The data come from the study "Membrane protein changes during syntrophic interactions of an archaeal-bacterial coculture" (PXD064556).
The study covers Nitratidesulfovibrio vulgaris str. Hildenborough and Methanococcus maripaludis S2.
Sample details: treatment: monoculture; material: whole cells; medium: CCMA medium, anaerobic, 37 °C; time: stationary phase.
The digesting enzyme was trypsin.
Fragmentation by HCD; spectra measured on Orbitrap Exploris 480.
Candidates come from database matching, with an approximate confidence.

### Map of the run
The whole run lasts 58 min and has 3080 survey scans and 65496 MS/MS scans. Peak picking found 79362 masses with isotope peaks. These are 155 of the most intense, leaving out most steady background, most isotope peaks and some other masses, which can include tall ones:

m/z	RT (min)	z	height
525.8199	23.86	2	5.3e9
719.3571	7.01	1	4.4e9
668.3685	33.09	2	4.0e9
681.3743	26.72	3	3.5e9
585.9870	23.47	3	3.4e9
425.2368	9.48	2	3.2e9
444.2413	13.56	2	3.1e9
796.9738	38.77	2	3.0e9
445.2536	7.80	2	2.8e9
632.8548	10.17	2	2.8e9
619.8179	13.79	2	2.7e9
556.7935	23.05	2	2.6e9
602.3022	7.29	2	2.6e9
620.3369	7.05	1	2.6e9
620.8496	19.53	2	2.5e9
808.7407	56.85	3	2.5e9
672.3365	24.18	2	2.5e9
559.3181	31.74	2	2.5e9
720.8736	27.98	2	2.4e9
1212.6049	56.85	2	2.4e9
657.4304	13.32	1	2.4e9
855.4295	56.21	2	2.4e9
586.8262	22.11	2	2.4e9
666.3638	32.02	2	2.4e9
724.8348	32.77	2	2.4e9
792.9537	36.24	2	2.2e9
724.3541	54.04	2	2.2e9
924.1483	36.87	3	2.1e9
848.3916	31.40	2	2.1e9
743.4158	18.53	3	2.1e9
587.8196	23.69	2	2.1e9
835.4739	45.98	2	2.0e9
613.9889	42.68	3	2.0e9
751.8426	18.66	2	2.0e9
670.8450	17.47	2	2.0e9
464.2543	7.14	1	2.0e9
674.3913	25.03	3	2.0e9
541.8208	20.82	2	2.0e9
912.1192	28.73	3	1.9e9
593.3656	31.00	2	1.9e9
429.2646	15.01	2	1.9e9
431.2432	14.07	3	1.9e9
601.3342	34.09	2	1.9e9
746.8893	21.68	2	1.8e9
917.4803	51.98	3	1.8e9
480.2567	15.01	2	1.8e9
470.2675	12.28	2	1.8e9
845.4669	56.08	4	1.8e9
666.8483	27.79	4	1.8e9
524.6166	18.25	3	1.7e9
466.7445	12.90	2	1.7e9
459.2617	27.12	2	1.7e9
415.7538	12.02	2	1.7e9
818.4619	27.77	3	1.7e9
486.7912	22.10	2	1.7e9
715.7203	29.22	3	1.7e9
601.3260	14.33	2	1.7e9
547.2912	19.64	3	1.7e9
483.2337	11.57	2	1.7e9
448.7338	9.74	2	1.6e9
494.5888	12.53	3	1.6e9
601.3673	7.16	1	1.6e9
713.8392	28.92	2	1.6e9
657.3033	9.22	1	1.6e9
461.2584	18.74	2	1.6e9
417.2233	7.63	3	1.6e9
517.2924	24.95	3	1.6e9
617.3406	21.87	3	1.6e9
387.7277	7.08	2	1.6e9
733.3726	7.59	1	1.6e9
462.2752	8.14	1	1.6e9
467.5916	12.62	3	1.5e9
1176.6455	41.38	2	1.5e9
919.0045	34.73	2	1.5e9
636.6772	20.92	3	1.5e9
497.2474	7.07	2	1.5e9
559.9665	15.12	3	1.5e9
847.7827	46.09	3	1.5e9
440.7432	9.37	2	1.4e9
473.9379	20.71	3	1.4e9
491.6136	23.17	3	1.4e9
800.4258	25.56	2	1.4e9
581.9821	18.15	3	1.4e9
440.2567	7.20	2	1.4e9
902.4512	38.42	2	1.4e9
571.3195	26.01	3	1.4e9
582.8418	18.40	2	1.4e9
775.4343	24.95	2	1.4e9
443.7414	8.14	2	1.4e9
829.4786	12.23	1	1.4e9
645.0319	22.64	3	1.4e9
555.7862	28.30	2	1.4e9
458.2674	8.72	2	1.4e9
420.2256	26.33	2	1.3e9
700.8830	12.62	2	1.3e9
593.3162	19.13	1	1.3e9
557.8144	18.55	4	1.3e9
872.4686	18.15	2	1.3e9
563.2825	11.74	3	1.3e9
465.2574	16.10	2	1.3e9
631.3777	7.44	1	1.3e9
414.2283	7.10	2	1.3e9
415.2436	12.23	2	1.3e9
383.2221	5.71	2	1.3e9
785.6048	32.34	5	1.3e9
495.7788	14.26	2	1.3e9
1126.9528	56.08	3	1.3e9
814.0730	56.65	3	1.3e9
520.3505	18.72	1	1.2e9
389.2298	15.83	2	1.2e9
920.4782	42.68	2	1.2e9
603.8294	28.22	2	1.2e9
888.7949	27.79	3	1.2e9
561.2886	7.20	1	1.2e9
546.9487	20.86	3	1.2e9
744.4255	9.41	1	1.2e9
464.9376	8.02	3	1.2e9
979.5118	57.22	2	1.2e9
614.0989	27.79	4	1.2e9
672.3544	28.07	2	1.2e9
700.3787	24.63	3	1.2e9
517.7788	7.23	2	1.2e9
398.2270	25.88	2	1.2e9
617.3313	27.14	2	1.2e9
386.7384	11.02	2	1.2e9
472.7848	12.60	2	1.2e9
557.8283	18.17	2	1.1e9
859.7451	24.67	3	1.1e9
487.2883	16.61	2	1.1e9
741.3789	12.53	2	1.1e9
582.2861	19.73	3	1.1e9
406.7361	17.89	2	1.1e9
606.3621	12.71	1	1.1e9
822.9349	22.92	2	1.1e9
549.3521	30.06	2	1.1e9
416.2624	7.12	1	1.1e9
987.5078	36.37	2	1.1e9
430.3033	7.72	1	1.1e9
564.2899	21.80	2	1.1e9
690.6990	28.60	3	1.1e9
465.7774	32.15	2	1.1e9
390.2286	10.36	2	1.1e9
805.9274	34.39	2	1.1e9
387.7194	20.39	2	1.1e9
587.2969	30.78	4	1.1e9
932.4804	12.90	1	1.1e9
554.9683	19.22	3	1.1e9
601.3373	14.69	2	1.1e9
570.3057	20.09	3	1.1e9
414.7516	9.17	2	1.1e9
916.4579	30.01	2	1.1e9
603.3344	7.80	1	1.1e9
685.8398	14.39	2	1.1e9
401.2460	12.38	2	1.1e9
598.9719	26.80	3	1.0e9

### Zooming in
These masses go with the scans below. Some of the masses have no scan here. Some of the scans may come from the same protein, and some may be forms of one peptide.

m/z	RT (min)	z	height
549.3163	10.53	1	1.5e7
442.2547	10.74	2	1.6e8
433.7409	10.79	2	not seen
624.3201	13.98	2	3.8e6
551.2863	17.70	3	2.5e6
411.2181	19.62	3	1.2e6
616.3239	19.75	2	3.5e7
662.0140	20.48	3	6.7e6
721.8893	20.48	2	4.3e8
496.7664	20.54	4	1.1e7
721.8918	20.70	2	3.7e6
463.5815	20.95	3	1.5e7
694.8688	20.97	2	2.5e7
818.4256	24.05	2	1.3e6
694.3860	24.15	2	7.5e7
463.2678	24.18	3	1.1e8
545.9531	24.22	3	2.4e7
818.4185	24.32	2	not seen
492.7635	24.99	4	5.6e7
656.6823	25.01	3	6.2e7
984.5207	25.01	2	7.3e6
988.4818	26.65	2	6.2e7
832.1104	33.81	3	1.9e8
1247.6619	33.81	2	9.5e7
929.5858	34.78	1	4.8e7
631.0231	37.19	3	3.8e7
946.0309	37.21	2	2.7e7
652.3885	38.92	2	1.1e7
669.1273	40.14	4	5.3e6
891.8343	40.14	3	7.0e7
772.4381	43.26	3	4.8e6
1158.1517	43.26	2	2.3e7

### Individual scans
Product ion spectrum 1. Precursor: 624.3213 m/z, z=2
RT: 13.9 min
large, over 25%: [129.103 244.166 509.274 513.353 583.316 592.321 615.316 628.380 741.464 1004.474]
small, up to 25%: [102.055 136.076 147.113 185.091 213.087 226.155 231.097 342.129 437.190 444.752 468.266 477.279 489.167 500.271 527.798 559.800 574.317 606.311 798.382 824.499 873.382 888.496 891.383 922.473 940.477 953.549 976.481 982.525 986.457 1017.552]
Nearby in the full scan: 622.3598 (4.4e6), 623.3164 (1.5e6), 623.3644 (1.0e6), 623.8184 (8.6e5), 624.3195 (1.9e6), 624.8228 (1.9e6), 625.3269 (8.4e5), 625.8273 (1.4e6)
Assigned peaks: y1+ +K (147.113), y2+ +P (244.166), y4+ +RL (513.353), y5+ +D (628.380), y6+ +I (741.464), y7+ +M(ox) (888.496), y7++ (444.752), y8+ +E (1017.552), y8++ (509.274), y9++ +T (559.800), b2+ +ET (231.097), b7+ (891.383), b8+ +L (1004.474), y1-H2O+ (129.103), y2-H2O+ (226.155), y7-CH4SO+ (824.499), y8-CH4SO+ (953.549), y8-CH4SO++ (477.279), y8-H2O++ (500.271), y9-CH4SO++ (527.798), b2-H2O+ (213.087), b3-H2O+ (342.129), b4-H2O+ (489.167), b7-H2O+ (873.382), b7-H2O++ (437.190), b8-CH4SO+ (940.477), b8-H2O+ (986.457), a1+ (102.055), a8+ (976.481), precursor-CH4SO++ (592.321), precursor-H2O++ (615.316)
Proposed sequence: ETEM(ox)IDRLPK - high, 99%

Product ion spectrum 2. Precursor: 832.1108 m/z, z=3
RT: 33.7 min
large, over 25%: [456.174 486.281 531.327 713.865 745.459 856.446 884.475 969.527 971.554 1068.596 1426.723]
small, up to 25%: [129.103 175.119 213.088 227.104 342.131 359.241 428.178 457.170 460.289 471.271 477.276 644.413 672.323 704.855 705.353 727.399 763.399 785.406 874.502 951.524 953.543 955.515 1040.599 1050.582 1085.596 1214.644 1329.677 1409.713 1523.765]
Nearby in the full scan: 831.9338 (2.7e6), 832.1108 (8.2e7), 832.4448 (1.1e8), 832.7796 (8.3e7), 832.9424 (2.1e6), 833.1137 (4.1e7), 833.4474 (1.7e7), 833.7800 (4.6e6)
Assigned peaks: y1+ +R (175.119), y3+ +AI (359.241), y4+ +T (460.289), y5+ +A (531.327), y6+ +I (644.413), y7+ +T (745.459), y8+ +E (874.502), y9+ +P (971.554), y9++ (486.281), y10+ +N (1085.596), y11+ +E (1214.644), y12+ +D (1329.677), y13+ +P (1426.723), y13++ (713.865), y14++ +V (763.399), b7+ (727.399), b8+ +E (856.446), b9+ +I (969.527), b10+ +V (1068.596), b13+ +PDE (1409.713), b14+ +N (1523.765), y9-H2O+ (953.543), y9-H2O++ (477.276), y13-H2O++ (704.855), b9-H2O+ (951.524), b10-H2O+ (1050.582), a10+ (1040.599), internal-PD (213.088), internal-PE (227.104), internal-PDE (342.131), internal-PDEN (456.174)
Proposed sequence: AIKEGLDEIVPDENPETIATAIR - high, 99%

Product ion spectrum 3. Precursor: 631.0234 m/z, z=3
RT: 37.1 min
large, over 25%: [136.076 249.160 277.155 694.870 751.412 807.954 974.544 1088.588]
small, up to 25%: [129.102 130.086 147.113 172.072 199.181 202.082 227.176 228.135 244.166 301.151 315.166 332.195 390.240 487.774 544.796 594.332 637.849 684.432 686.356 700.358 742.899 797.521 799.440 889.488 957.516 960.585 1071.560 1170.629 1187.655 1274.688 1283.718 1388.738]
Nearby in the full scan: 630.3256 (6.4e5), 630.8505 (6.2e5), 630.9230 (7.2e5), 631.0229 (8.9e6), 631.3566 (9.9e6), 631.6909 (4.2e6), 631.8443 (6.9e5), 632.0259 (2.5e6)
Assigned peaks: y1+ +K (147.113), y3+ +GQ (332.195), y8+ (974.544), y8++ (487.774), y9+ +N (1088.588), y9++ (544.796), y10+ +V (1187.655), y10++ (594.332), y11+ +S (1274.688), y11++ (637.849), y12+ +N (1388.738), y12++ (694.870), y13++ +L (751.412), y14++ +L (807.954), y15++ +Y (889.488), b2+ +LY (277.155), b3+ +L (390.240), y1-H2O+ (129.102), y1-NH3+ (130.086), y3-NH3+ (315.166), y8-NH3+ (957.516), y9-NH3+ (1071.560), y10-NH3+ (1170.629), y12-NH3++ (686.356), y13-NH3++ (742.899), y14-NH3++ (799.440), a2+ (249.160), internal-LL-CO (199.181), internal-NS (202.082), internal-LL (227.176), internal-LN (228.135), internal-NSV (301.151), imm(Y) (136.076)
Proposed sequence: LYLLNSVNPFRLEGQK - high, 99%

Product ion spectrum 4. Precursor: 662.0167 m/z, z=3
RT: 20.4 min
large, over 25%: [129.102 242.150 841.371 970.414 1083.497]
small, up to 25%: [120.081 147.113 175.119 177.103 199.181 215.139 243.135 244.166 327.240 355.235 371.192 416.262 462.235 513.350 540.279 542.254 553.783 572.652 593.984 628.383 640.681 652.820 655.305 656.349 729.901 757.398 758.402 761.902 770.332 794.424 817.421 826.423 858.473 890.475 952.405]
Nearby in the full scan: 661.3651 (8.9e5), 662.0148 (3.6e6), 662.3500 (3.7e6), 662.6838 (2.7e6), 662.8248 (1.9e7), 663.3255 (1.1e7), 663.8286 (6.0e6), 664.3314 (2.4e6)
Compared with scan 1, the neutral mass is about 736.40 Da heavier. Shared peaks include that scan's y1+, y2+, y4+ and y5+.
Assigned peaks: y1+ +K (147.113), y2+ +P (244.166), y4+ +RL (513.350), y5+ +D (628.383), y12++ (761.902), y13++ +E (826.423), y14++ +K (890.475), y14+++ (593.984), b4+ (462.235), y1-H2O+ (129.102), y12-CH4SO++ (729.901), y13-CH4SO++ (794.424), y13-H2O++ (817.421), y14-CH4SO++ (858.473), a2+ (177.103), precursor-CH4SO+++ (640.681), imm(F) (120.081)
Proposed sequence: GFKEFKETEM(ox)IDRLPK - fairly high, 90%
Probable second peptide in the scan: AGIIEADDTTYR, 2+, precursor 662.82. Ions: y1+ (175.119), b3+ (242.150), b4+ (355.235), y4+ (540.279), y5+ (655.305), y6+ (770.332), y7+ (841.371), y8+ (970.414), y9+ (1083.497)

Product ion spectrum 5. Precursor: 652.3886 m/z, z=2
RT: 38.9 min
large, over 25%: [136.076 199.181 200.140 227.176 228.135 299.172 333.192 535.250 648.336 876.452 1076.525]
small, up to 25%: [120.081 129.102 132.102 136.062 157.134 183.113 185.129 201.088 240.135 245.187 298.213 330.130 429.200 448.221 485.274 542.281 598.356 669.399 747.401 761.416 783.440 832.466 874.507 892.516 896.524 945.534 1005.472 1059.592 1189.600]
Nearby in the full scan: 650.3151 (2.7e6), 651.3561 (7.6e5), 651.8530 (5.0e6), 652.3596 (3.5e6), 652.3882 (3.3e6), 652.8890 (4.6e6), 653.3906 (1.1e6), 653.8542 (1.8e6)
Assigned peaks: y1+ +L (132.102), y2+ +L (245.187), y7+ (892.516), b2+ +NL (228.135), b3+ +A (299.172), b7+ (783.440), b8+ +L (896.524), b9+ +Y (1059.592), y2-H2O+ (227.176), y7-H2O+ (874.507), a2+ (200.140), internal-LAL (298.213), internal-LENK (485.274), imm(Y) (136.076)
Proposed sequence: NLALENKLYLL - high, 99%

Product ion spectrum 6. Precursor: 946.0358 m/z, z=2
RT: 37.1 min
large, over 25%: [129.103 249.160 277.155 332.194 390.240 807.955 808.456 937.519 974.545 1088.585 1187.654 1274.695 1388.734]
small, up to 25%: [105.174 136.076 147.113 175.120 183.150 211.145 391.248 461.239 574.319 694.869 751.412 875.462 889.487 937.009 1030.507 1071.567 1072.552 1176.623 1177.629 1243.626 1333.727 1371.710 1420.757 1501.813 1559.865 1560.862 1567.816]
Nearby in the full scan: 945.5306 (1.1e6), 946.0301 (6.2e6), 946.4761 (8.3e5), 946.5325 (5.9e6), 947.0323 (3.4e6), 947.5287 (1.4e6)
The same neutral mass as scan 3, at another charge and at about the same time. Recurring here: scan 3's y9+, y10+, y11+, y12+, y12++, y13++, y14++ and y15++.
Assigned peaks: y1+ +K (147.113), y3+ +GQ (332.194), y4+ +E (461.239), y5+ +L (574.319), y8+ +PFR (974.545), y9+ +N (1088.585), y10+ +V (1187.654), y11+ +S (1274.695), y12+ +N (1388.734), y12++ (694.869), y13+ +L (1501.813), y13++ (751.412), y14++ +L (807.955), y15++ +Y (889.487), b2+ +LY (277.155), b3+ +L (390.240), b13+ (1559.865), y1-H2O+ (129.103), y9-NH3+ (1071.567), y12-NH3+ (1371.710), a2+ (249.160), precursor-NH3++ (937.519), imm(Y) (136.076), y14++ isotope (808.456), b13+ isotope (1560.862)
Proposed sequence: LYLLNSVNPFRLEGQK - fairly high, 90%

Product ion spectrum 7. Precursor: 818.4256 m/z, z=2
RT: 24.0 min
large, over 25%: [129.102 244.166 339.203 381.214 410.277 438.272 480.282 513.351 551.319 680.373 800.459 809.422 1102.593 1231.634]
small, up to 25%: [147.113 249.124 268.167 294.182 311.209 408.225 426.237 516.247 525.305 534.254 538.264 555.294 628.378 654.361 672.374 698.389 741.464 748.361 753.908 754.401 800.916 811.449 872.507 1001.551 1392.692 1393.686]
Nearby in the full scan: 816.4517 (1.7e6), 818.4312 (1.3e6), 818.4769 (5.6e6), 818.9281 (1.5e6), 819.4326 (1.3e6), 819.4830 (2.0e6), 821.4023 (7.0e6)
Compared with scan 4, this peptide measures about 348.19 Da lighter. Recurring here: scan 4's y1+, y2+, y4+ and y5+.
Assigned peaks: y1+ +K (147.113), y2+ +P (244.166), y4+ +RL (513.351), y5+ +D (628.378), y6+ +I (741.464), y7+ +M (872.507), y8+ +E (1001.551), y9+ +T (1102.593), y10+ +E (1231.634), y11++ +K (680.373), y12++ +F (753.908), b4+ (534.254), b11+ (1392.692), y1-H2O+ (129.102), b4-H2O+ (516.247), a2+ (249.124), precursor-H2O++ (809.422), b11+ isotope (1393.686)
Proposed sequence: EFKETEMIDRLPK - high, 99%

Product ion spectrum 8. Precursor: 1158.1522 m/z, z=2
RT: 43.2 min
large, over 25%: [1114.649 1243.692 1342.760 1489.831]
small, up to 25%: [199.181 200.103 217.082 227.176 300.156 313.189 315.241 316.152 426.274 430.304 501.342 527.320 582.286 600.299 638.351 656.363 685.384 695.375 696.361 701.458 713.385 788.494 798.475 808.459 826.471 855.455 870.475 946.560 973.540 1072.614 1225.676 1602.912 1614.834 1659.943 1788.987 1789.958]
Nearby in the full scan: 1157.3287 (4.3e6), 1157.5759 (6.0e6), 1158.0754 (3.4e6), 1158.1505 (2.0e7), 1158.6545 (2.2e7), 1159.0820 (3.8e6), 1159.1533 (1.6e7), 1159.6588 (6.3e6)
Assigned peaks: y4+ (430.304), y5+ +A (501.342), y7+ +SI (701.458), y8+ +S (788.494), y10+ +SA (946.560), y12+ +PA (1114.649), y13+ +E (1243.692), y14+ +V (1342.760), y15+ +F (1489.831), y16+ +I (1602.912), y17+ +G (1659.943), y18+ +E (1788.987), b2+ +LL (227.176), b4+ +AQ (426.274), b5+ +T (527.320), b6+ +E (656.363), b7+ +G (713.385), b8+ +I (826.471), b9+ +F (973.540), b10+ +V (1072.614), b16+ (1614.834), y13-H2O+ (1225.676), b6-H2O+ (638.351), b7-H2O+ (695.375), b7-NH3+ (696.361), b8-H2O+ (808.459), a2+ (199.181), a8+ (798.475), internal-AQ (200.103), internal-EGI (300.156), internal-LAQ (313.189)
Proposed sequence: LLAQTEGIFVEPASASSIAGLIK - high, 99%

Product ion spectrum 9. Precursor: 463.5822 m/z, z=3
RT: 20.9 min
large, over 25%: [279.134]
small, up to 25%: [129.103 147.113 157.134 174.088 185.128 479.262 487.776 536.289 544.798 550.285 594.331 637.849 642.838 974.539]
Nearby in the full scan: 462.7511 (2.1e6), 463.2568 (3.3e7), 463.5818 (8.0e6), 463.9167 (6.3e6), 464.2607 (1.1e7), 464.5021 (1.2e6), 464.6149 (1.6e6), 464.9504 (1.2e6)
Compared with scan 3, the neutral mass is about 502.32 Da lighter. Shared peaks include that scan's y1+, y8+, y8++, y9++, y10++ and y11++.
Assigned peaks: y1+ +K (147.113), y8+ (974.539), y8++ (487.776), y9++ +N (544.798), y10++ +V (594.331), y11++ +S (637.849), y1-H2O+ (129.103), y8-NH3++ (479.262), y9-NH3++ (536.289), a2+ (174.088)
Proposed sequence: NSVNPFRLEGQK - fairly high, 90%

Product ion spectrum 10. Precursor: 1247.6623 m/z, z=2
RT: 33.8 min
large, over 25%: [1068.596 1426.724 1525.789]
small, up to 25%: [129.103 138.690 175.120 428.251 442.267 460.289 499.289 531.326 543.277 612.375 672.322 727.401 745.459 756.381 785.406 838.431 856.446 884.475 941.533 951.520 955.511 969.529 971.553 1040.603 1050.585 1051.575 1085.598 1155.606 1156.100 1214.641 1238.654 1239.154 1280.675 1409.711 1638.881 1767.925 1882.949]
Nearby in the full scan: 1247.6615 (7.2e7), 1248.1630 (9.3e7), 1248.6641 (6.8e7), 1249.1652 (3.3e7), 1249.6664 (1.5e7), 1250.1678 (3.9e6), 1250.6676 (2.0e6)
The same neutral mass as scan 2, in a different charge state and at about the same time. The peaks in common include that scan's y1+, y4+, y5+, y7+, y9+, y10+, y11+ and y13+.
Assigned peaks: y1+ +R (175.120), y4+ +TAI (460.289), y5+ +A (531.326), y7+ +TI (745.459), y9+ +PE (971.553), y10+ +N (1085.598), y11+ +E (1214.641), y13+ +PD (1426.724), y14+ +V (1525.789), y15+ +I (1638.881), y16+ +E (1767.925), y17+ +D (1882.949), y21++ (1155.606), b4+ (442.267), b5+ +G (499.289), b6+ +L (612.375), b7+ +D (727.401), b8+ +E (856.446), b9+ +I (969.529), b10+ +V (1068.596), b12+ +PD (1280.675), b13+ +E (1409.711), b8-H2O+ (838.431), b9-H2O+ (951.520), b10-H2O+ (1050.585), b10-NH3+ (1051.575), a9+ (941.533), a10+ (1040.603), precursor-H2O++ (1238.654), precursor-NH3++ (1239.154), internal-IKEG (428.251), y21++ isotope (1156.100)
Proposed sequence: AIKEGLDEIVPDENPETIATAIR - high, 99%

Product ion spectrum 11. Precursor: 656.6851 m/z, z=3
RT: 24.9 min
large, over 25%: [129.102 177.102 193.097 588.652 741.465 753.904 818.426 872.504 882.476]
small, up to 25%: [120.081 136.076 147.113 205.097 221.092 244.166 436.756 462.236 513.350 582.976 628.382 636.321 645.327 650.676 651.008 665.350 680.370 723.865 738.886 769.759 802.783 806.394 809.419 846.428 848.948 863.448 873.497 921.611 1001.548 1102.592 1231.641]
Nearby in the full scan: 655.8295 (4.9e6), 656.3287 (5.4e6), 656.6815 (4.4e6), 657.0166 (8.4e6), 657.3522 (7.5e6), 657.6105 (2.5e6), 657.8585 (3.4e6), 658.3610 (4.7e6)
Relative to scan 4, this peptide measures about 15.99 Da lighter. Shared peaks include that scan's b4+, y1+, y2+, y4+ and y5+. Moved by the same mass, divided by the ion's charge: scan 4's y12++ to 753.904, y13++ to 818.426, y14++ to 882.476, y14+++ to 588.652.
Assigned peaks: y1+ +K (147.113), y2+ +P (244.166), y4+ +RL (513.350), y5+ +D (628.382), y6+ +I (741.465), y7+ +M (872.504), y7++ (436.756), y8+ +E (1001.548), y9+ +T (1102.592), y10+ +E (1231.641), y11++ +K (680.370), y12++ +F (753.904), y13++ +E (818.426), y14++ +K (882.476), y14+++ (588.652), b2+ +GF (205.097), b4+ +KE (462.236), b13++ (806.394), y1-H2O+ (129.102), y13-H2O++ (809.419), a2+ (177.102), precursor-H2O+++ (650.676), precursor-NH3+++ (651.008), imm(F) (120.081)
Proposed sequence: GFKEFKETEMIDRLPK - high, 99%

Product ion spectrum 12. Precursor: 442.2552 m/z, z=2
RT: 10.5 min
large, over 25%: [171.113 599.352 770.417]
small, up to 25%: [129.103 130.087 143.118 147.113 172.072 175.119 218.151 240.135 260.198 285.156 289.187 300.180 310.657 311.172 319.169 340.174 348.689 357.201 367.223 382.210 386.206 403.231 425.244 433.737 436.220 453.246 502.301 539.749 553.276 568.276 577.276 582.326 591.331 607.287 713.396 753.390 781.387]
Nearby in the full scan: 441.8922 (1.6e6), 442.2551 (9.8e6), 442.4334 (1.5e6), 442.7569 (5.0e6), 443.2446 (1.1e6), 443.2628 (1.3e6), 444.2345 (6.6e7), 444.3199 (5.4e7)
Assigned peaks: y1+ +K (147.113), y2+ +A (218.151), y3+ +A (289.187), y4+ +N (403.231), y5+ +V (502.301), y6+ +P (599.352), y6++ (300.180), y7+ +N (713.396), y7++ (357.201), y8+ +G (770.417), b2+ +IG (171.113), b3+ +N (285.156), b4+ +P (382.210), y1-H2O+ (129.103), y1-NH3+ (130.087), y4-NH3+ (386.206), y6-NH3+ (582.326), y7-NH3++ (348.689), y8-NH3+ (753.390), a2+ (143.118), precursor-NH3++ (433.737), internal-GN (172.072), internal-NPV (311.172), internal-PVNAA (453.246)
Proposed sequence: IGNPVNAAK - high, 99%

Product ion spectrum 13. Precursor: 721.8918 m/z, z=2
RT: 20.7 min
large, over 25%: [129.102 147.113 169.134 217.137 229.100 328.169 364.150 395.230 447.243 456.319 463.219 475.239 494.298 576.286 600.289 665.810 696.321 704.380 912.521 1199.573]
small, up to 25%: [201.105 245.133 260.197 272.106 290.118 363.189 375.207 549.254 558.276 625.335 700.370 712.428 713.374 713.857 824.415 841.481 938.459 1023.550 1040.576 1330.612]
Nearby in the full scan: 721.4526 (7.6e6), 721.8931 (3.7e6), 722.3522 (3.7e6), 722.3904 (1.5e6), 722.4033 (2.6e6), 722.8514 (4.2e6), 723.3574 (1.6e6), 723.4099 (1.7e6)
Assigned peaks: y1+ +K (147.113), y4+ +PIV (456.319), y8+ (841.481), y9+ +A (912.521), y10+ +Q (1040.576), b3+ +MTG (290.118), y1-H2O+ (129.102), y10-NH3+ (1023.550), b3-H2O+ (272.106), precursor-NH3++ (713.374)
Proposed sequence: MTGIQAEGAQPIVK - high, 99%
Probable second peptide in the scan: IMGGFNKFGESEK, 2+, precursor 722.35. Ions: b2+ (245.133), y3+ (363.189), y5+ (549.254), y6+ (696.321), y7+ (824.415), y8+ (938.459), y11+ (1199.573), y12+ (1330.612)

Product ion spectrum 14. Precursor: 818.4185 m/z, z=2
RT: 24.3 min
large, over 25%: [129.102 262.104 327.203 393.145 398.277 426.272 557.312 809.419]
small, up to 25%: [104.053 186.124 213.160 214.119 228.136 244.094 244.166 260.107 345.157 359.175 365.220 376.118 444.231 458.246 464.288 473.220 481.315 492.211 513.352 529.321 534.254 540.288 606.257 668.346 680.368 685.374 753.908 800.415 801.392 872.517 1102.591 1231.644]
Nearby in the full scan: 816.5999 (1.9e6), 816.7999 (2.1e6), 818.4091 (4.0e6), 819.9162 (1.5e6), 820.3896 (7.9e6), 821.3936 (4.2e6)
Same precursor as scan 7 and at about the same time. Recurring here: scan 7's b4+, y2+, y4+, y7+, y9+, y10+, y11++ and y12++.
Assigned peaks: y2+ +PK (244.166), y4+ +RL (513.352), y7+ +MID (872.517), y9+ +TE (1102.591), y10+ +E (1231.644), y11++ +K (680.368), y12++ +F (753.908), b4+ (534.254), y1-H2O+ (129.102), precursor-H2O++ (809.419), imm(M) (104.053)
Proposed sequence: EFKETEMIDRLPK - fairly high, 90%

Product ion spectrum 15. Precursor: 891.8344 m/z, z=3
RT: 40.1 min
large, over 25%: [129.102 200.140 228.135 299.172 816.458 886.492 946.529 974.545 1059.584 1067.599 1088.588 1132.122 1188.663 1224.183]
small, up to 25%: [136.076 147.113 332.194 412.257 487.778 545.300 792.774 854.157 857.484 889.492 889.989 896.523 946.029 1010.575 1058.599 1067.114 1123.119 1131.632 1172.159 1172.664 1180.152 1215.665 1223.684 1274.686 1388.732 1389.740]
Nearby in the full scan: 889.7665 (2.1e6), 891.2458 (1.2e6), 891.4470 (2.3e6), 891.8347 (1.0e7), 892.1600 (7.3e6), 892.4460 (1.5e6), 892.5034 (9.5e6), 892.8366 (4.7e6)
Compared with scan 6, this peptide measures about 782.42 Da heavier. Shared peaks include scan 6's y1+, y3+, y8+, y9+, y11+, y12+ and y15++. Shifted by that mass: scan 6's b2+ to 1059.584 (b9+ here), b3+ to 1172.664 (b10+ here).
Assigned peaks: y1+ +K (147.113), y3+ +GQ (332.194), y8+ (974.545), y8++ (487.778), y9+ +N (1088.588), y11+ +SV (1274.686), y12+ +N (1388.732), y15++ +YLL (889.492), y16++ +L (946.029), y21++ (1223.684), b2+ +NL (228.135), b3+ +A (299.172), b4+ +L (412.257), b8+ (896.523), b9+ +Y (1059.584), b10+ +L (1172.664), y1-H2O+ (129.102), b16-H2O++ (889.989), a2+ (200.140), imm(Y) (136.076), y12+ isotope (1389.740)
Proposed sequence: NLALENKLYLLNSVNPFRLEGQK - high, 99%

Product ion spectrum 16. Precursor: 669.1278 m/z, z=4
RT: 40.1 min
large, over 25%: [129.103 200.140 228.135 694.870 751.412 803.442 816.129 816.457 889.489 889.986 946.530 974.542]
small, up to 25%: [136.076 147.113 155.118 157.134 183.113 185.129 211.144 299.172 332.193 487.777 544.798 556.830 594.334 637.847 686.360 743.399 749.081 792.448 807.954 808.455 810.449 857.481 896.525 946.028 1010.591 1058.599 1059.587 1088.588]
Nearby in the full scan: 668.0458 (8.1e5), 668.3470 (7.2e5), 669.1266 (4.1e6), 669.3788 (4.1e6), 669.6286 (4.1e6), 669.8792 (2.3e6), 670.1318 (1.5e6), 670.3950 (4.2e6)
The same neutral mass as scan 15, at another charge and at about the same time. Shared peaks include scan 15's b9+, y1+, y3+, y8+, y8++, y9+, y15++ and y16++.
Assigned peaks: y1+ +K (147.113), y3+ +GQ (332.193), y8+ (974.542), y8++ (487.777), y9+ +N (1088.588), y9++ (544.798), y10++ +V (594.334), y11++ +S (637.847), y12++ +N (694.870), y13++ +L (751.412), y14++ +L (807.954), y15++ +Y (889.489), y16++ +L (946.028), y20+++ (792.448), y21+++ +A (816.129), b2+ +NL (228.135), b3+ +A (299.172), b8+ (896.525), b9+ +Y (1059.587), y1-H2O+ (129.103), y12-NH3++ (686.360), a2+ (200.140), internal-LA-CO (157.134), internal-LA (185.129), imm(Y) (136.076), y14++ isotope (808.455), y21+++ isotope (816.457), y15++ isotope (889.986), y16++ isotope (946.530)
Proposed sequence: NLALENKLYLLNSVNPFRLEGQK - high, 99%

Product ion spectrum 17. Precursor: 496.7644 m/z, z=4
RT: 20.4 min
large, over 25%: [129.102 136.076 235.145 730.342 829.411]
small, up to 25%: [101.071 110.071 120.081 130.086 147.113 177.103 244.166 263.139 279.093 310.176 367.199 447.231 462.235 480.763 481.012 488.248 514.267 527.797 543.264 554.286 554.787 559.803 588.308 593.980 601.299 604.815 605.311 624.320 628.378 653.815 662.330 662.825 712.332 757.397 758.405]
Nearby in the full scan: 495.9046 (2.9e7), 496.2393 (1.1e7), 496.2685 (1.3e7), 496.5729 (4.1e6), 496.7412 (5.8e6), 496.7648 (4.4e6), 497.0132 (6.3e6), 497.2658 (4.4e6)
The same neutral mass as scan 4, in a different charge state and at about the same time. Recurring here: that scan's b4+, y1+, y2+, y5+ and y14+++.
Assigned peaks: y1+ +K (147.113), y2+ +P (244.166), y5+ +DRL (628.378), y9++ (559.803), y10++ +E (624.320), y14+++ (593.980), b4+ (462.235), b13+++ (543.264), y1-H2O+ (129.102), y1-NH3+ (130.086), y9-CH4SO++ (527.797), a2+ (177.103), precursor-CH4SO++++ (480.763), imm(F) (120.081), precursor-CH4SO++++ isotope (481.012)
Proposed sequence: GFKEFKETEM(ox)IDRLPK - fairly high, 90%
Probable second peptide in the scan: YVESFGYK, 2+, precursor 496.74. Ions: b2+ (263.139), y2+ (310.176), y3+ (367.199), y4+ (514.267), y5+ (601.299), y6+ (730.342), y7+ (829.411)

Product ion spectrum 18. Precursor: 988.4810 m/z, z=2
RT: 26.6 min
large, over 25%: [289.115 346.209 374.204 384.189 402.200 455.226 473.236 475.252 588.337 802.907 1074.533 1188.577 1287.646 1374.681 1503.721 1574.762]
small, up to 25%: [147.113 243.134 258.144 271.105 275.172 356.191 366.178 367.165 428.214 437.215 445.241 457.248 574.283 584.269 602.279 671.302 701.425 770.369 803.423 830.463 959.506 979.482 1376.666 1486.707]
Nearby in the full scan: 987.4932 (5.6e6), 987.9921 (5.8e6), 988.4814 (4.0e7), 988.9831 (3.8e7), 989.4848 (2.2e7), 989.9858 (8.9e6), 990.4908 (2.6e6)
Assigned peaks: y1+ +K (147.113), y2+ +Q (275.172), y3+ +A (346.209), y4+ +E (475.252), y5+ +I (588.337), y6+ +I (701.425), y7+ +E (830.463), y8+ +E (959.506), y9+ +D (1074.533), y10+ +N (1188.577), y11+ +V (1287.646), y12+ +S (1374.681), y13+ +E (1503.721), y14+ +A (1574.762), b4+ (289.115), b5+ +L (402.200), b6+ +A (473.236), b7+ +E (602.279), y2-NH3+ (258.144), y13-NH3+ (1486.707), b4-H2O+ (271.105), b5-H2O+ (384.189), b6-H2O+ (455.226), b7-H2O+ (584.269), b8-H2O+ (671.302), b9-H2O+ (770.369), a5+ (374.204), a6+ (445.241), a7+ (574.283), precursor-H2O++ (979.482), internal-EI (243.134)
Proposed sequence: SSGGLAESVNDEEIIEAQK - high, 99%

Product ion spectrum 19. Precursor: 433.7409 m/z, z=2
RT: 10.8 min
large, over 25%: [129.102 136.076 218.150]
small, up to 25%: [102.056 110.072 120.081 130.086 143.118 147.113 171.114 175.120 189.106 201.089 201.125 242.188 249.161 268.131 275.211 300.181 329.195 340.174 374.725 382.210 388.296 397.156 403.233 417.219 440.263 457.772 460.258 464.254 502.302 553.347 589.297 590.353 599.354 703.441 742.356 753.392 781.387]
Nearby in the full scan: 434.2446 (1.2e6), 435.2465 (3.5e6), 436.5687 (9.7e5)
Compared with scan 12, this peptide measures about 17.03 Da lighter. Recurring here: scan 12's b2+, y1+, y2+, y4+, y5+, y6+ and y6++. Moved by the same mass: that scan's b3+ to 268.131, y8+ to 753.392.
Assigned peaks: y1+ +K (147.113), y2+ +A (218.150), y4+ +NA (403.233), y5+ +V (502.302), y6+ +P (599.354), y6++ (300.181), y8+ +GN(-nh3) (753.392), b2+ +IG (171.114), b3+ +N(-nh3) (268.131), b5+ +PV (464.254), y1-H2O+ (129.102), y1-NH3+ (130.086), y2-NH3+ (201.125), y7-NH3++ (340.174), a2+ (143.118), internal-PVNA (382.210)
Proposed sequence: IGN(-nh3)PVNAAK - fairly high, 90%

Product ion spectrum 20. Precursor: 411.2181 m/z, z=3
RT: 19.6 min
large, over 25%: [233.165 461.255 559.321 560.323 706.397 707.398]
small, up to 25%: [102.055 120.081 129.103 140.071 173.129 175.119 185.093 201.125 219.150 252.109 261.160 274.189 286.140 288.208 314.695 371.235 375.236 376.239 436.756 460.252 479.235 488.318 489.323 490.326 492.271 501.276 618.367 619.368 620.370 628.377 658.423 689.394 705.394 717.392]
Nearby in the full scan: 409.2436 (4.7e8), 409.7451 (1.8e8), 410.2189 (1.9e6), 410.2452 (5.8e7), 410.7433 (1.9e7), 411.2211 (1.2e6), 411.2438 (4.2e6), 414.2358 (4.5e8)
Relative to scan 1, the neutral mass is about 16.00 Da lighter. Shared peaks include scan 1's y5+. Moved by the same mass, divided by the ion's charge: scan 1's y7++ to 436.756, y8++ to 501.276.
Assigned peaks: y5+ (628.377), y5++ (314.695), y6++ +I (371.235), y7++ +M (436.756), y8++ +E (501.276), y1-H2O+ (129.103), y8-H2O++ (492.271), a1+ (102.055)
Proposed sequence: ETEMIDRLPK - fairly high, 90%

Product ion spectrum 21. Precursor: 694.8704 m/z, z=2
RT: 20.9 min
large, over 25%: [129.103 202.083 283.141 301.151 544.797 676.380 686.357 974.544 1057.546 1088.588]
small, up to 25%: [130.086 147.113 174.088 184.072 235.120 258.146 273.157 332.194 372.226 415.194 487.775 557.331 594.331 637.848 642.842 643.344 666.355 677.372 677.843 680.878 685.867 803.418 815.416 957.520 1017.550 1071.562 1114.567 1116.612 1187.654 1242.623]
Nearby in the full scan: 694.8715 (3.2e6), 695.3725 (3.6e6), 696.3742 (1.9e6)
The same neutral mass as scan 9, at another charge and at about the same time. The peaks in common include scan 9's y1+, y8+, y8++, y9++, y10++ and y11++.
Assigned peaks: y1+ +K (147.113), y3+ +GQ (332.194), y8+ (974.544), y8++ (487.775), y9+ +N (1088.588), y9++ (544.797), y10+ +V (1187.654), y10++ (594.331), y11++ +S (637.848), b2+ +NS (202.083), b3+ +V (301.151), b4+ +N (415.194), b7+ +PFR (815.416), b9+ +LE (1057.546), b10+ +G (1114.567), b11+ +Q (1242.623), y1-H2O+ (129.103), y1-NH3+ (130.086), y2-NH3+ (258.146), y8-NH3+ (957.520), y9-NH3+ (1071.562), b2-H2O+ (184.072), b3-H2O+ (283.141), a2+ (174.088), a3+ (273.157), precursor-H2O++ (685.867), precursor-NH3++ (686.357)
Proposed sequence: NSVNPFRLEGQK - high, 99%

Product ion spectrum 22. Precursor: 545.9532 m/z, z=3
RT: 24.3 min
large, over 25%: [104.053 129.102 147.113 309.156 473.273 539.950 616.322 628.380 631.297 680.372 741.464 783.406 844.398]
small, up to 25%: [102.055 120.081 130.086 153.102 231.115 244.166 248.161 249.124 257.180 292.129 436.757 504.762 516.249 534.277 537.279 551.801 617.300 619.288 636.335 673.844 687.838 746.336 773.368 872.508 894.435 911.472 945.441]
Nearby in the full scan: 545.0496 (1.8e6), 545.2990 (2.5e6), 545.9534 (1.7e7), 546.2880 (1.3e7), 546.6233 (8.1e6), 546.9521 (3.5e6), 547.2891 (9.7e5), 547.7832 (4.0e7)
Same neutral mass as scan 7, at another charge and at about the same time. Recurring here: that scan's y1+, y2+, y5+, y6+, y7+ and y11++.
Assigned peaks: y1+ +K (147.113), y2+ +P (244.166), y4++ +RL (257.180), y5+ +D (628.380), y6+ +I (741.464), y7+ +M (872.508), y7++ (436.757), y9++ +TE (551.801), y10++ +E (616.322), y11++ +K (680.372), y1-H2O+ (129.102), y1-NH3+ (130.086), b4-H2O+ (516.249), b5-H2O+ (617.300), b6-H2O+ (746.336), b10-H2O++ (631.297), b11-H2O++ (687.838), a1+ (102.055), a2+ (249.124), precursor-H2O+++ (539.950), imm(M) (104.053), imm(F) (120.081)
Proposed sequence: EFKETEMIDRLPK - high, 99%

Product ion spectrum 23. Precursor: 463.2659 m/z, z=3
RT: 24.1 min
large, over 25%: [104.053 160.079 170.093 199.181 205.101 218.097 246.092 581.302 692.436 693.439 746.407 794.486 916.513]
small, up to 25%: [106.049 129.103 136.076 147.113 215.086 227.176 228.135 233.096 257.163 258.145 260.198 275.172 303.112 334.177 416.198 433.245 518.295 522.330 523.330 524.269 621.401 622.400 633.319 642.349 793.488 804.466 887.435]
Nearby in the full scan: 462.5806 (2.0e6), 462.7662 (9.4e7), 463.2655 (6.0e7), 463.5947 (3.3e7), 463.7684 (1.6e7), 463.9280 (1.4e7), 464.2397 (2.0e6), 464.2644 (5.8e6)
Assigned peaks: y1+ +K (147.113), y2+ +Q (275.172), y4+ +KD (518.295), y5+ +D (633.319), y6+ +I (746.407), y8+ +GL (916.513), y10++ +NM (581.302), b2+ +LI (227.176), y1-H2O+ (129.103), y2-H2O+ (257.163), y2-NH3+ (258.145), a2+ (199.181), internal-NMG (303.112), internal-INMG (416.198), imm(M) (104.053)
Proposed sequence: LINMGLIDKDQK - fairly high, 90%
Probable second peptide in the scan: MTAVYVLK, 2+, precursor 462.77. Ions: b2+ (233.096), y2+ (260.198), y4+ (522.330), y5+ (621.401), y6+ (692.436), y7+ (793.488)

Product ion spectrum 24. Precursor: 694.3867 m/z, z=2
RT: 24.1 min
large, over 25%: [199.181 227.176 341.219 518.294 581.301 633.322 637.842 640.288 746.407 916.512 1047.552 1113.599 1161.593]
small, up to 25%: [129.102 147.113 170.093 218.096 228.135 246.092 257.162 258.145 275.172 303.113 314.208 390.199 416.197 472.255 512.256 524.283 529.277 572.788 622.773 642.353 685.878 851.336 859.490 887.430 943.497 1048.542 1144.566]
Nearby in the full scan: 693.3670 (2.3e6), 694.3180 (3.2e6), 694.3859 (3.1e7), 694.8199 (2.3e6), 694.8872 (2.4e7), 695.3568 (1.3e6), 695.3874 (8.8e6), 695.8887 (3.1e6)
The same neutral mass as scan 23, in a different charge state and at about the same time. Shared peaks include that scan's b2+, y1+, y2+, y4+, y5+, y6+, y8+ and y10++.
Assigned peaks: y1+ +K (147.113), y2+ +Q (275.172), y3+ +D (390.199), y4+ +K (518.294), y5+ +D (633.322), y6+ +I (746.407), y7+ +L (859.490), y8+ +G (916.512), y9+ +M (1047.552), y9++ (524.283), y10+ +N (1161.593), y10++ (581.301), y11++ +I (637.842), b2+ +LI (227.176), b3+ +N (341.219), b4+ +M (472.255), b5+ +G (529.277), b10+ (1113.599), y1-H2O+ (129.102), y2-H2O+ (257.162), y2-NH3+ (258.145), y10-NH3+ (1144.566), y10-NH3++ (572.788), b5-NH3+ (512.256), a2+ (199.181), precursor-NH3++ (685.878), internal-NM-CO (218.096), internal-IN (228.135), internal-NM (246.092), internal-NMG (303.113), internal-INMG (416.197)
Proposed sequence: LINMGLIDKDQK - high, 99%

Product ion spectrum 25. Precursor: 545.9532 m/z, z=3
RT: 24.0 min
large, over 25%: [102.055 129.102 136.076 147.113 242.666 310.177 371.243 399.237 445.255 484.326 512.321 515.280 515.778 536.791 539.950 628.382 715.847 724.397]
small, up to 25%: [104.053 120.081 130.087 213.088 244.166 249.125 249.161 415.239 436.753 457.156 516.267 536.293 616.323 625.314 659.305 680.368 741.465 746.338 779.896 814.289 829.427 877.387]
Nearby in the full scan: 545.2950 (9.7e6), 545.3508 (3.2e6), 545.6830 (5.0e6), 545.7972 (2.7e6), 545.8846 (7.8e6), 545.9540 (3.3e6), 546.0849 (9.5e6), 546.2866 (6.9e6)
The same precursor as scan 22 and at about the same time. The peaks in common include that scan's y1+, y2+, y5+, y6+, y7++, y10++ and y11++.
Assigned peaks: y1+ +K (147.113), y2+ +P (244.166), y5+ +DRL (628.382), y6+ +I (741.465), y7++ +M (436.753), y10++ +ETE (616.323), y11++ +K (680.368), y1-H2O+ (129.102), y1-NH3+ (130.087), b6-H2O+ (746.338), b7-H2O+ (877.387), a1+ (102.055), a2+ (249.125), precursor-H2O+++ (539.950), imm(M) (104.053), imm(F) (120.081)
Proposed sequence: EFKETEMIDRLPK - high, 99%

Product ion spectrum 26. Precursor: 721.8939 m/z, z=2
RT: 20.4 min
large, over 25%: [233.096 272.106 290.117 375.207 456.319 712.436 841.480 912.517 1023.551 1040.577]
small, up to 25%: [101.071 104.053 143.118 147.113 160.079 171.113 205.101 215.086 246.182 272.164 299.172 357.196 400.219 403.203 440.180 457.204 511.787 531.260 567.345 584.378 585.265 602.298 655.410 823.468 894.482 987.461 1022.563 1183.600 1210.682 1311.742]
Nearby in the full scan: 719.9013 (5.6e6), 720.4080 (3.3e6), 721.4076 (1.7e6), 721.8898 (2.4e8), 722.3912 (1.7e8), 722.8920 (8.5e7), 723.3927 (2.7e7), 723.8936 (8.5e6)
Same precursor as scan 13 and at about the same time. Shared peaks include scan 13's b3+, y1+, y4+, y8+, y9+ and y10+.
Assigned peaks: y1+ +K (147.113), y2+ +V (246.182), y4+ +PI (456.319), y5+ +Q (584.378), y6+ +A (655.410), y7+ +G (712.436), y8+ +E (841.480), y9+ +A (912.517), y10+ +Q (1040.577), y12+ +GI (1210.682), b2+ +MT (233.096), b3+ +G (290.117), b4+ +I (403.203), b5+ +Q (531.260), b6+ +A (602.298), b10+ (987.461), y8-H2O+ (823.468), y10-H2O+ (1022.563), y10-NH3+ (1023.551), y10-H2O++ (511.787), b2-H2O+ (215.086), b3-H2O+ (272.106), a2+ (205.101), a4+ (375.207), internal-GI-CO (143.118), internal-GI (171.113), internal-GIQ (299.172), internal-TGIQ (400.219), imm(Q) (101.071), imm(M) (104.053)
Proposed sequence: MTGIQAEGAQPIVK - high, 99%

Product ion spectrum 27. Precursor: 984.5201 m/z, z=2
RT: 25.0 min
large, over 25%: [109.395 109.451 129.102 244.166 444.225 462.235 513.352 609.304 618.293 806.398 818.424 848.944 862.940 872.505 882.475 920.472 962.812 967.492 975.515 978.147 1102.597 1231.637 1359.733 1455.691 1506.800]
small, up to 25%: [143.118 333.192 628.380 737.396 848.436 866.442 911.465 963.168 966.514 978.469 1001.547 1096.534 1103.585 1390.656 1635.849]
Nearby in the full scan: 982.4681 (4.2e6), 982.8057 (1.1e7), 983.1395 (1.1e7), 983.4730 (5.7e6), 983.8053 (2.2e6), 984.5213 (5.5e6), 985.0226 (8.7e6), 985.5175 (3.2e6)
The same neutral mass as scan 11, at another charge and at about the same time. Shared peaks include scan 11's y4+, y5+, y7+, y8+, y9+, y10+, y13++ and y14++.
Assigned peaks: y2+ +PK (244.166), y4+ +RL (513.352), y5+ +D (628.380), y7+ +MI (872.505), y8+ +E (1001.547), y9+ +T (1102.597), y10+ +E (1231.637), y11+ +K (1359.733), y12+ +F (1506.800), y13+ +E (1635.849), y13++ (818.424), y14++ +K (882.475), b3+ +GFK (333.192), b4+ +E (462.235), b5+ +F (609.304), b6+ +K (737.396), b7+ +E (866.442), b8+ +T (967.492), b9+ +E (1096.534), b12+ +MID (1455.691), b13++ +R (806.398), b14++ +L (862.940), b15++ +P (911.465), y1-H2O+ (129.102), b4-H2O+ (444.225), b7-H2O+ (848.436), precursor-H2O++ (975.515)
Proposed sequence: GFKEFKETEMIDRLPK - high, 99%

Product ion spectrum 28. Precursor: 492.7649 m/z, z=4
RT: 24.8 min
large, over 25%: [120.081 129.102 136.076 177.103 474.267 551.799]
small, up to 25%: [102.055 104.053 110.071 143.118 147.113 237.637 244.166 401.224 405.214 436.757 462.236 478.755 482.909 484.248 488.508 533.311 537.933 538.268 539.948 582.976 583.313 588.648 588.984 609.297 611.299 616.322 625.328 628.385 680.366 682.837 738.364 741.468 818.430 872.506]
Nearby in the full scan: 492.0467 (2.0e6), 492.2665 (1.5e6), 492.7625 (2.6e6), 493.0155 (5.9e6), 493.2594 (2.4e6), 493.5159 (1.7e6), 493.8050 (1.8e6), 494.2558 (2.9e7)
Same neutral mass as scan 11, at another charge and at about the same time. Recurring here: scan 11's y2+, y5+, y6+, y7+, y7++, y11++, y13++ and y14+++.
Assigned peaks: y1+ +K (147.113), y2+ +P (244.166), y5+ +DRL (628.385), y6+ +I (741.468), y7+ +M (872.506), y7++ (436.757), y9++ +TE (551.799), y10++ +E (616.322), y11++ +K (680.366), y13++ +EF (818.430), y14+++ +K (588.648), b4+ (462.236), b5+ +F (609.297), b8++ +KET (484.248), b13+++ (537.933), y1-H2O+ (129.102), a2+ (177.103), precursor-NH3++++ (488.508), internal-FKE (405.214), internal-KEFK (533.311), imm(E) (102.055), imm(M) (104.053), imm(F) (120.081), b13+++ isotope (538.268), y14+++ isotope (588.984)
Proposed sequence: GFKEFKETEMIDRLPK - high, 99%

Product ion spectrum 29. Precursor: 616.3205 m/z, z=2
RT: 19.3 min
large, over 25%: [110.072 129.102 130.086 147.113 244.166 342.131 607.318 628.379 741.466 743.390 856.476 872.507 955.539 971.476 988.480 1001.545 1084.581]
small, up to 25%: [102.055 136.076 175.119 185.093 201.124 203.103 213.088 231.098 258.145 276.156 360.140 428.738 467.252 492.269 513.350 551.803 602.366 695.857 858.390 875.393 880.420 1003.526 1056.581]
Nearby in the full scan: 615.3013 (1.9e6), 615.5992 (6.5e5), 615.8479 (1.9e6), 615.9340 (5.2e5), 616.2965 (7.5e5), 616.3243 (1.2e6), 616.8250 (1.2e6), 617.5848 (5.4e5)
Relative to scan 1, this peptide measures about 16.00 Da lighter. Recurring here: scan 1's b2+, y1+, y2+, y4+, y5+ and y6+. Moved by the same mass, divided by the ion's charge: that scan's b7+ to 875.393, b8+ to 988.480, y7+ to 872.507, y8+ to 1001.545, y9++ to 551.803.
Assigned peaks: y1+ +K (147.113), y2+ +P (244.166), y4+ +RL (513.350), y5+ +D (628.379), y6+ +I (741.466), y7+ +M (872.507), y8+ +E (1001.545), y9++ +T (551.803), b2+ +ET (231.098), b3+ +E (360.140), b7+ (875.393), b8+ +L (988.480), y1-H2O+ (129.102), y1-NH3+ (130.086), y8-H2O++ (492.269), y9-H2O+ (1084.581), b2-H2O+ (213.088), b3-H2O+ (342.131), a1+ (102.055), a2+ (203.103), precursor-H2O++ (607.318)
Proposed sequence: ETEMIDRLPK - high, 99%

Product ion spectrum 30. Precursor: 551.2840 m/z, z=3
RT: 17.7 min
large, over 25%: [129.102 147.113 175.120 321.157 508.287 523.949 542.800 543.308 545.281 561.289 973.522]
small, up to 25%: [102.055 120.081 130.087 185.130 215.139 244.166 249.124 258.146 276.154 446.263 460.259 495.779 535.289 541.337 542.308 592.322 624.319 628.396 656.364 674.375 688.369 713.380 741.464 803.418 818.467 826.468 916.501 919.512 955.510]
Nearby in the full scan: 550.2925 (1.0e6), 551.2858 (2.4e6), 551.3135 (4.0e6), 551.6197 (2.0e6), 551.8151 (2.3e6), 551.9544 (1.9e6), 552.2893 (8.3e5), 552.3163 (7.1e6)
Relative to scan 22, this peptide measures about 15.99 Da heavier. Recurring here: that scan's y1+, y2+ and y6+. Moved by the same mass, divided by the ion's charge: that scan's y10++ to 624.319, y11++ to 688.369.
Assigned peaks: y1+ +K (147.113), y2+ +P (244.166), y6+ (741.464), y10++ (624.319), y11++ +K (688.369), y1-H2O+ (129.102), y1-NH3+ (130.087), y10-CH4SO++ (592.322), y11-CH4SO++ (656.364), a1+ (102.055), a2+ (249.124), precursor-H2O+++ (545.281), imm(F) (120.081)
Proposed sequence: EFKETEM(ox)IDRLPK - fairly high, 90%

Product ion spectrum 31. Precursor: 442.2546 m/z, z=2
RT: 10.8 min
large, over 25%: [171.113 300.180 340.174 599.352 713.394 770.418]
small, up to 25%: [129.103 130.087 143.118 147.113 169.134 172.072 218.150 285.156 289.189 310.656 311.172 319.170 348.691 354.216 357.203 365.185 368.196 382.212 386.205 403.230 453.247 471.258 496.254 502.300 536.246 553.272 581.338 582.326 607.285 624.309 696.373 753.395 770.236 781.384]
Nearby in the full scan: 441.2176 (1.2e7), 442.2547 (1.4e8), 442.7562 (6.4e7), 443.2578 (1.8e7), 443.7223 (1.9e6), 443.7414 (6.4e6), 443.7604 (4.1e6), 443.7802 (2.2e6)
Same precursor as scan 12 and at about the same time. Shared peaks include that scan's y3+, y4+, y5+, y6+, y6++, y7+, y7++ and y8+.
Assigned peaks: y1+ +K (147.113), y2+ +A (218.150), y3+ +A (289.189), y4+ +N (403.230), y5+ +V (502.300), y6+ +P (599.352), y6++ (300.180), y7+ +N (713.394), y7++ (357.203), y8+ +G (770.418), b2+ +IG (171.113), b3+ +N (285.156), b4+ +P (382.212), y1-H2O+ (129.103), y1-NH3+ (130.087), y4-NH3+ (386.205), y6-NH3+ (582.326), y7-NH3+ (696.373), y7-NH3++ (348.691), y8-NH3+ (753.395), b4-NH3+ (365.185), a2+ (143.118), a4+ (354.216), internal-GN (172.072), internal-NPV (311.172), internal-GNPV (368.196), internal-PVNAA (453.247)
Proposed sequence: IGNPVNAAK - high, 99%

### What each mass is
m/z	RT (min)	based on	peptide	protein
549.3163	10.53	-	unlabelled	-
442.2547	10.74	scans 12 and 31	IGNPVNAAK	thrC
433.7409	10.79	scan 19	IGN(-nh3)PVNAAK	thrC
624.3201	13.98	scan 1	ETEM(ox)IDRLPK	thrC
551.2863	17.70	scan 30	EFKETEM(ox)IDRLPK	thrC
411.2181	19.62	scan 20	ETEMIDRLPK	thrC
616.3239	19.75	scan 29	ETEMIDRLPK	thrC
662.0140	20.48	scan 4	GFKEFKETEM(ox)IDRLPK	thrC
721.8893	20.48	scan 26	MTGIQAEGAQPIVK	thrC
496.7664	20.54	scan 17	GFKEFKETEM(ox)IDRLPK	thrC
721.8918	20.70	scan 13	MTGIQAEGAQPIVK	thrC
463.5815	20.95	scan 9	NSVNPFRLEGQK	thrC
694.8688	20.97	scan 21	NSVNPFRLEGQK	thrC
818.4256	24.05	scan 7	EFKETEMIDRLPK	thrC
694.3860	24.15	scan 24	LINMGLIDKDQK	thrC
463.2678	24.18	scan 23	LINMGLIDKDQK	thrC
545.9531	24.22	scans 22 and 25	EFKETEMIDRLPK	thrC
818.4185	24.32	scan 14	EFKETEMIDRLPK	thrC
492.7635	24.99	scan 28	GFKEFKETEMIDRLPK	thrC
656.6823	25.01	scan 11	GFKEFKETEMIDRLPK	thrC
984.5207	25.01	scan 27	GFKEFKETEMIDRLPK	thrC
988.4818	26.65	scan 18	SSGGLAESVNDEEIIEAQK	thrC
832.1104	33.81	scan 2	AIKEGLDEIVPDENPETIATAIR	thrC
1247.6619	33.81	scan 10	AIKEGLDEIVPDENPETIATAIR	thrC
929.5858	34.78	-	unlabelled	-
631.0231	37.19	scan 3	LYLLNSVNPFRLEGQK	thrC
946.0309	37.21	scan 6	LYLLNSVNPFRLEGQK	thrC
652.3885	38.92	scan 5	NLALENKLYLL	thrC
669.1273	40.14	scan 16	NLALENKLYLLNSVNPFRLEGQK	thrC
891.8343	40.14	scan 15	NLALENKLYLLNSVNPFRLEGQK	thrC
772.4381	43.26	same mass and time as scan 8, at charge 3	LLAQTEGIFVEPASASSIAGLIK	thrC
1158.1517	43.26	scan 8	LLAQTEGIFVEPASASSIAGLIK	thrC

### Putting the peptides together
- Scans 1, 2, 3, 4, 5, 6, 7, 8, 9, 10, 11, 12, 13, 14, 15, 16, 17, 18, 19, 20, 21, 22, 23, 24, 25, 26, 27, 28, 29, 30 and 31: 13 peptides of Threonine synthase (thrC, Q6M0Y3). These scans cover residues 188-210, 244-305 and 312-365 of its 404 residues.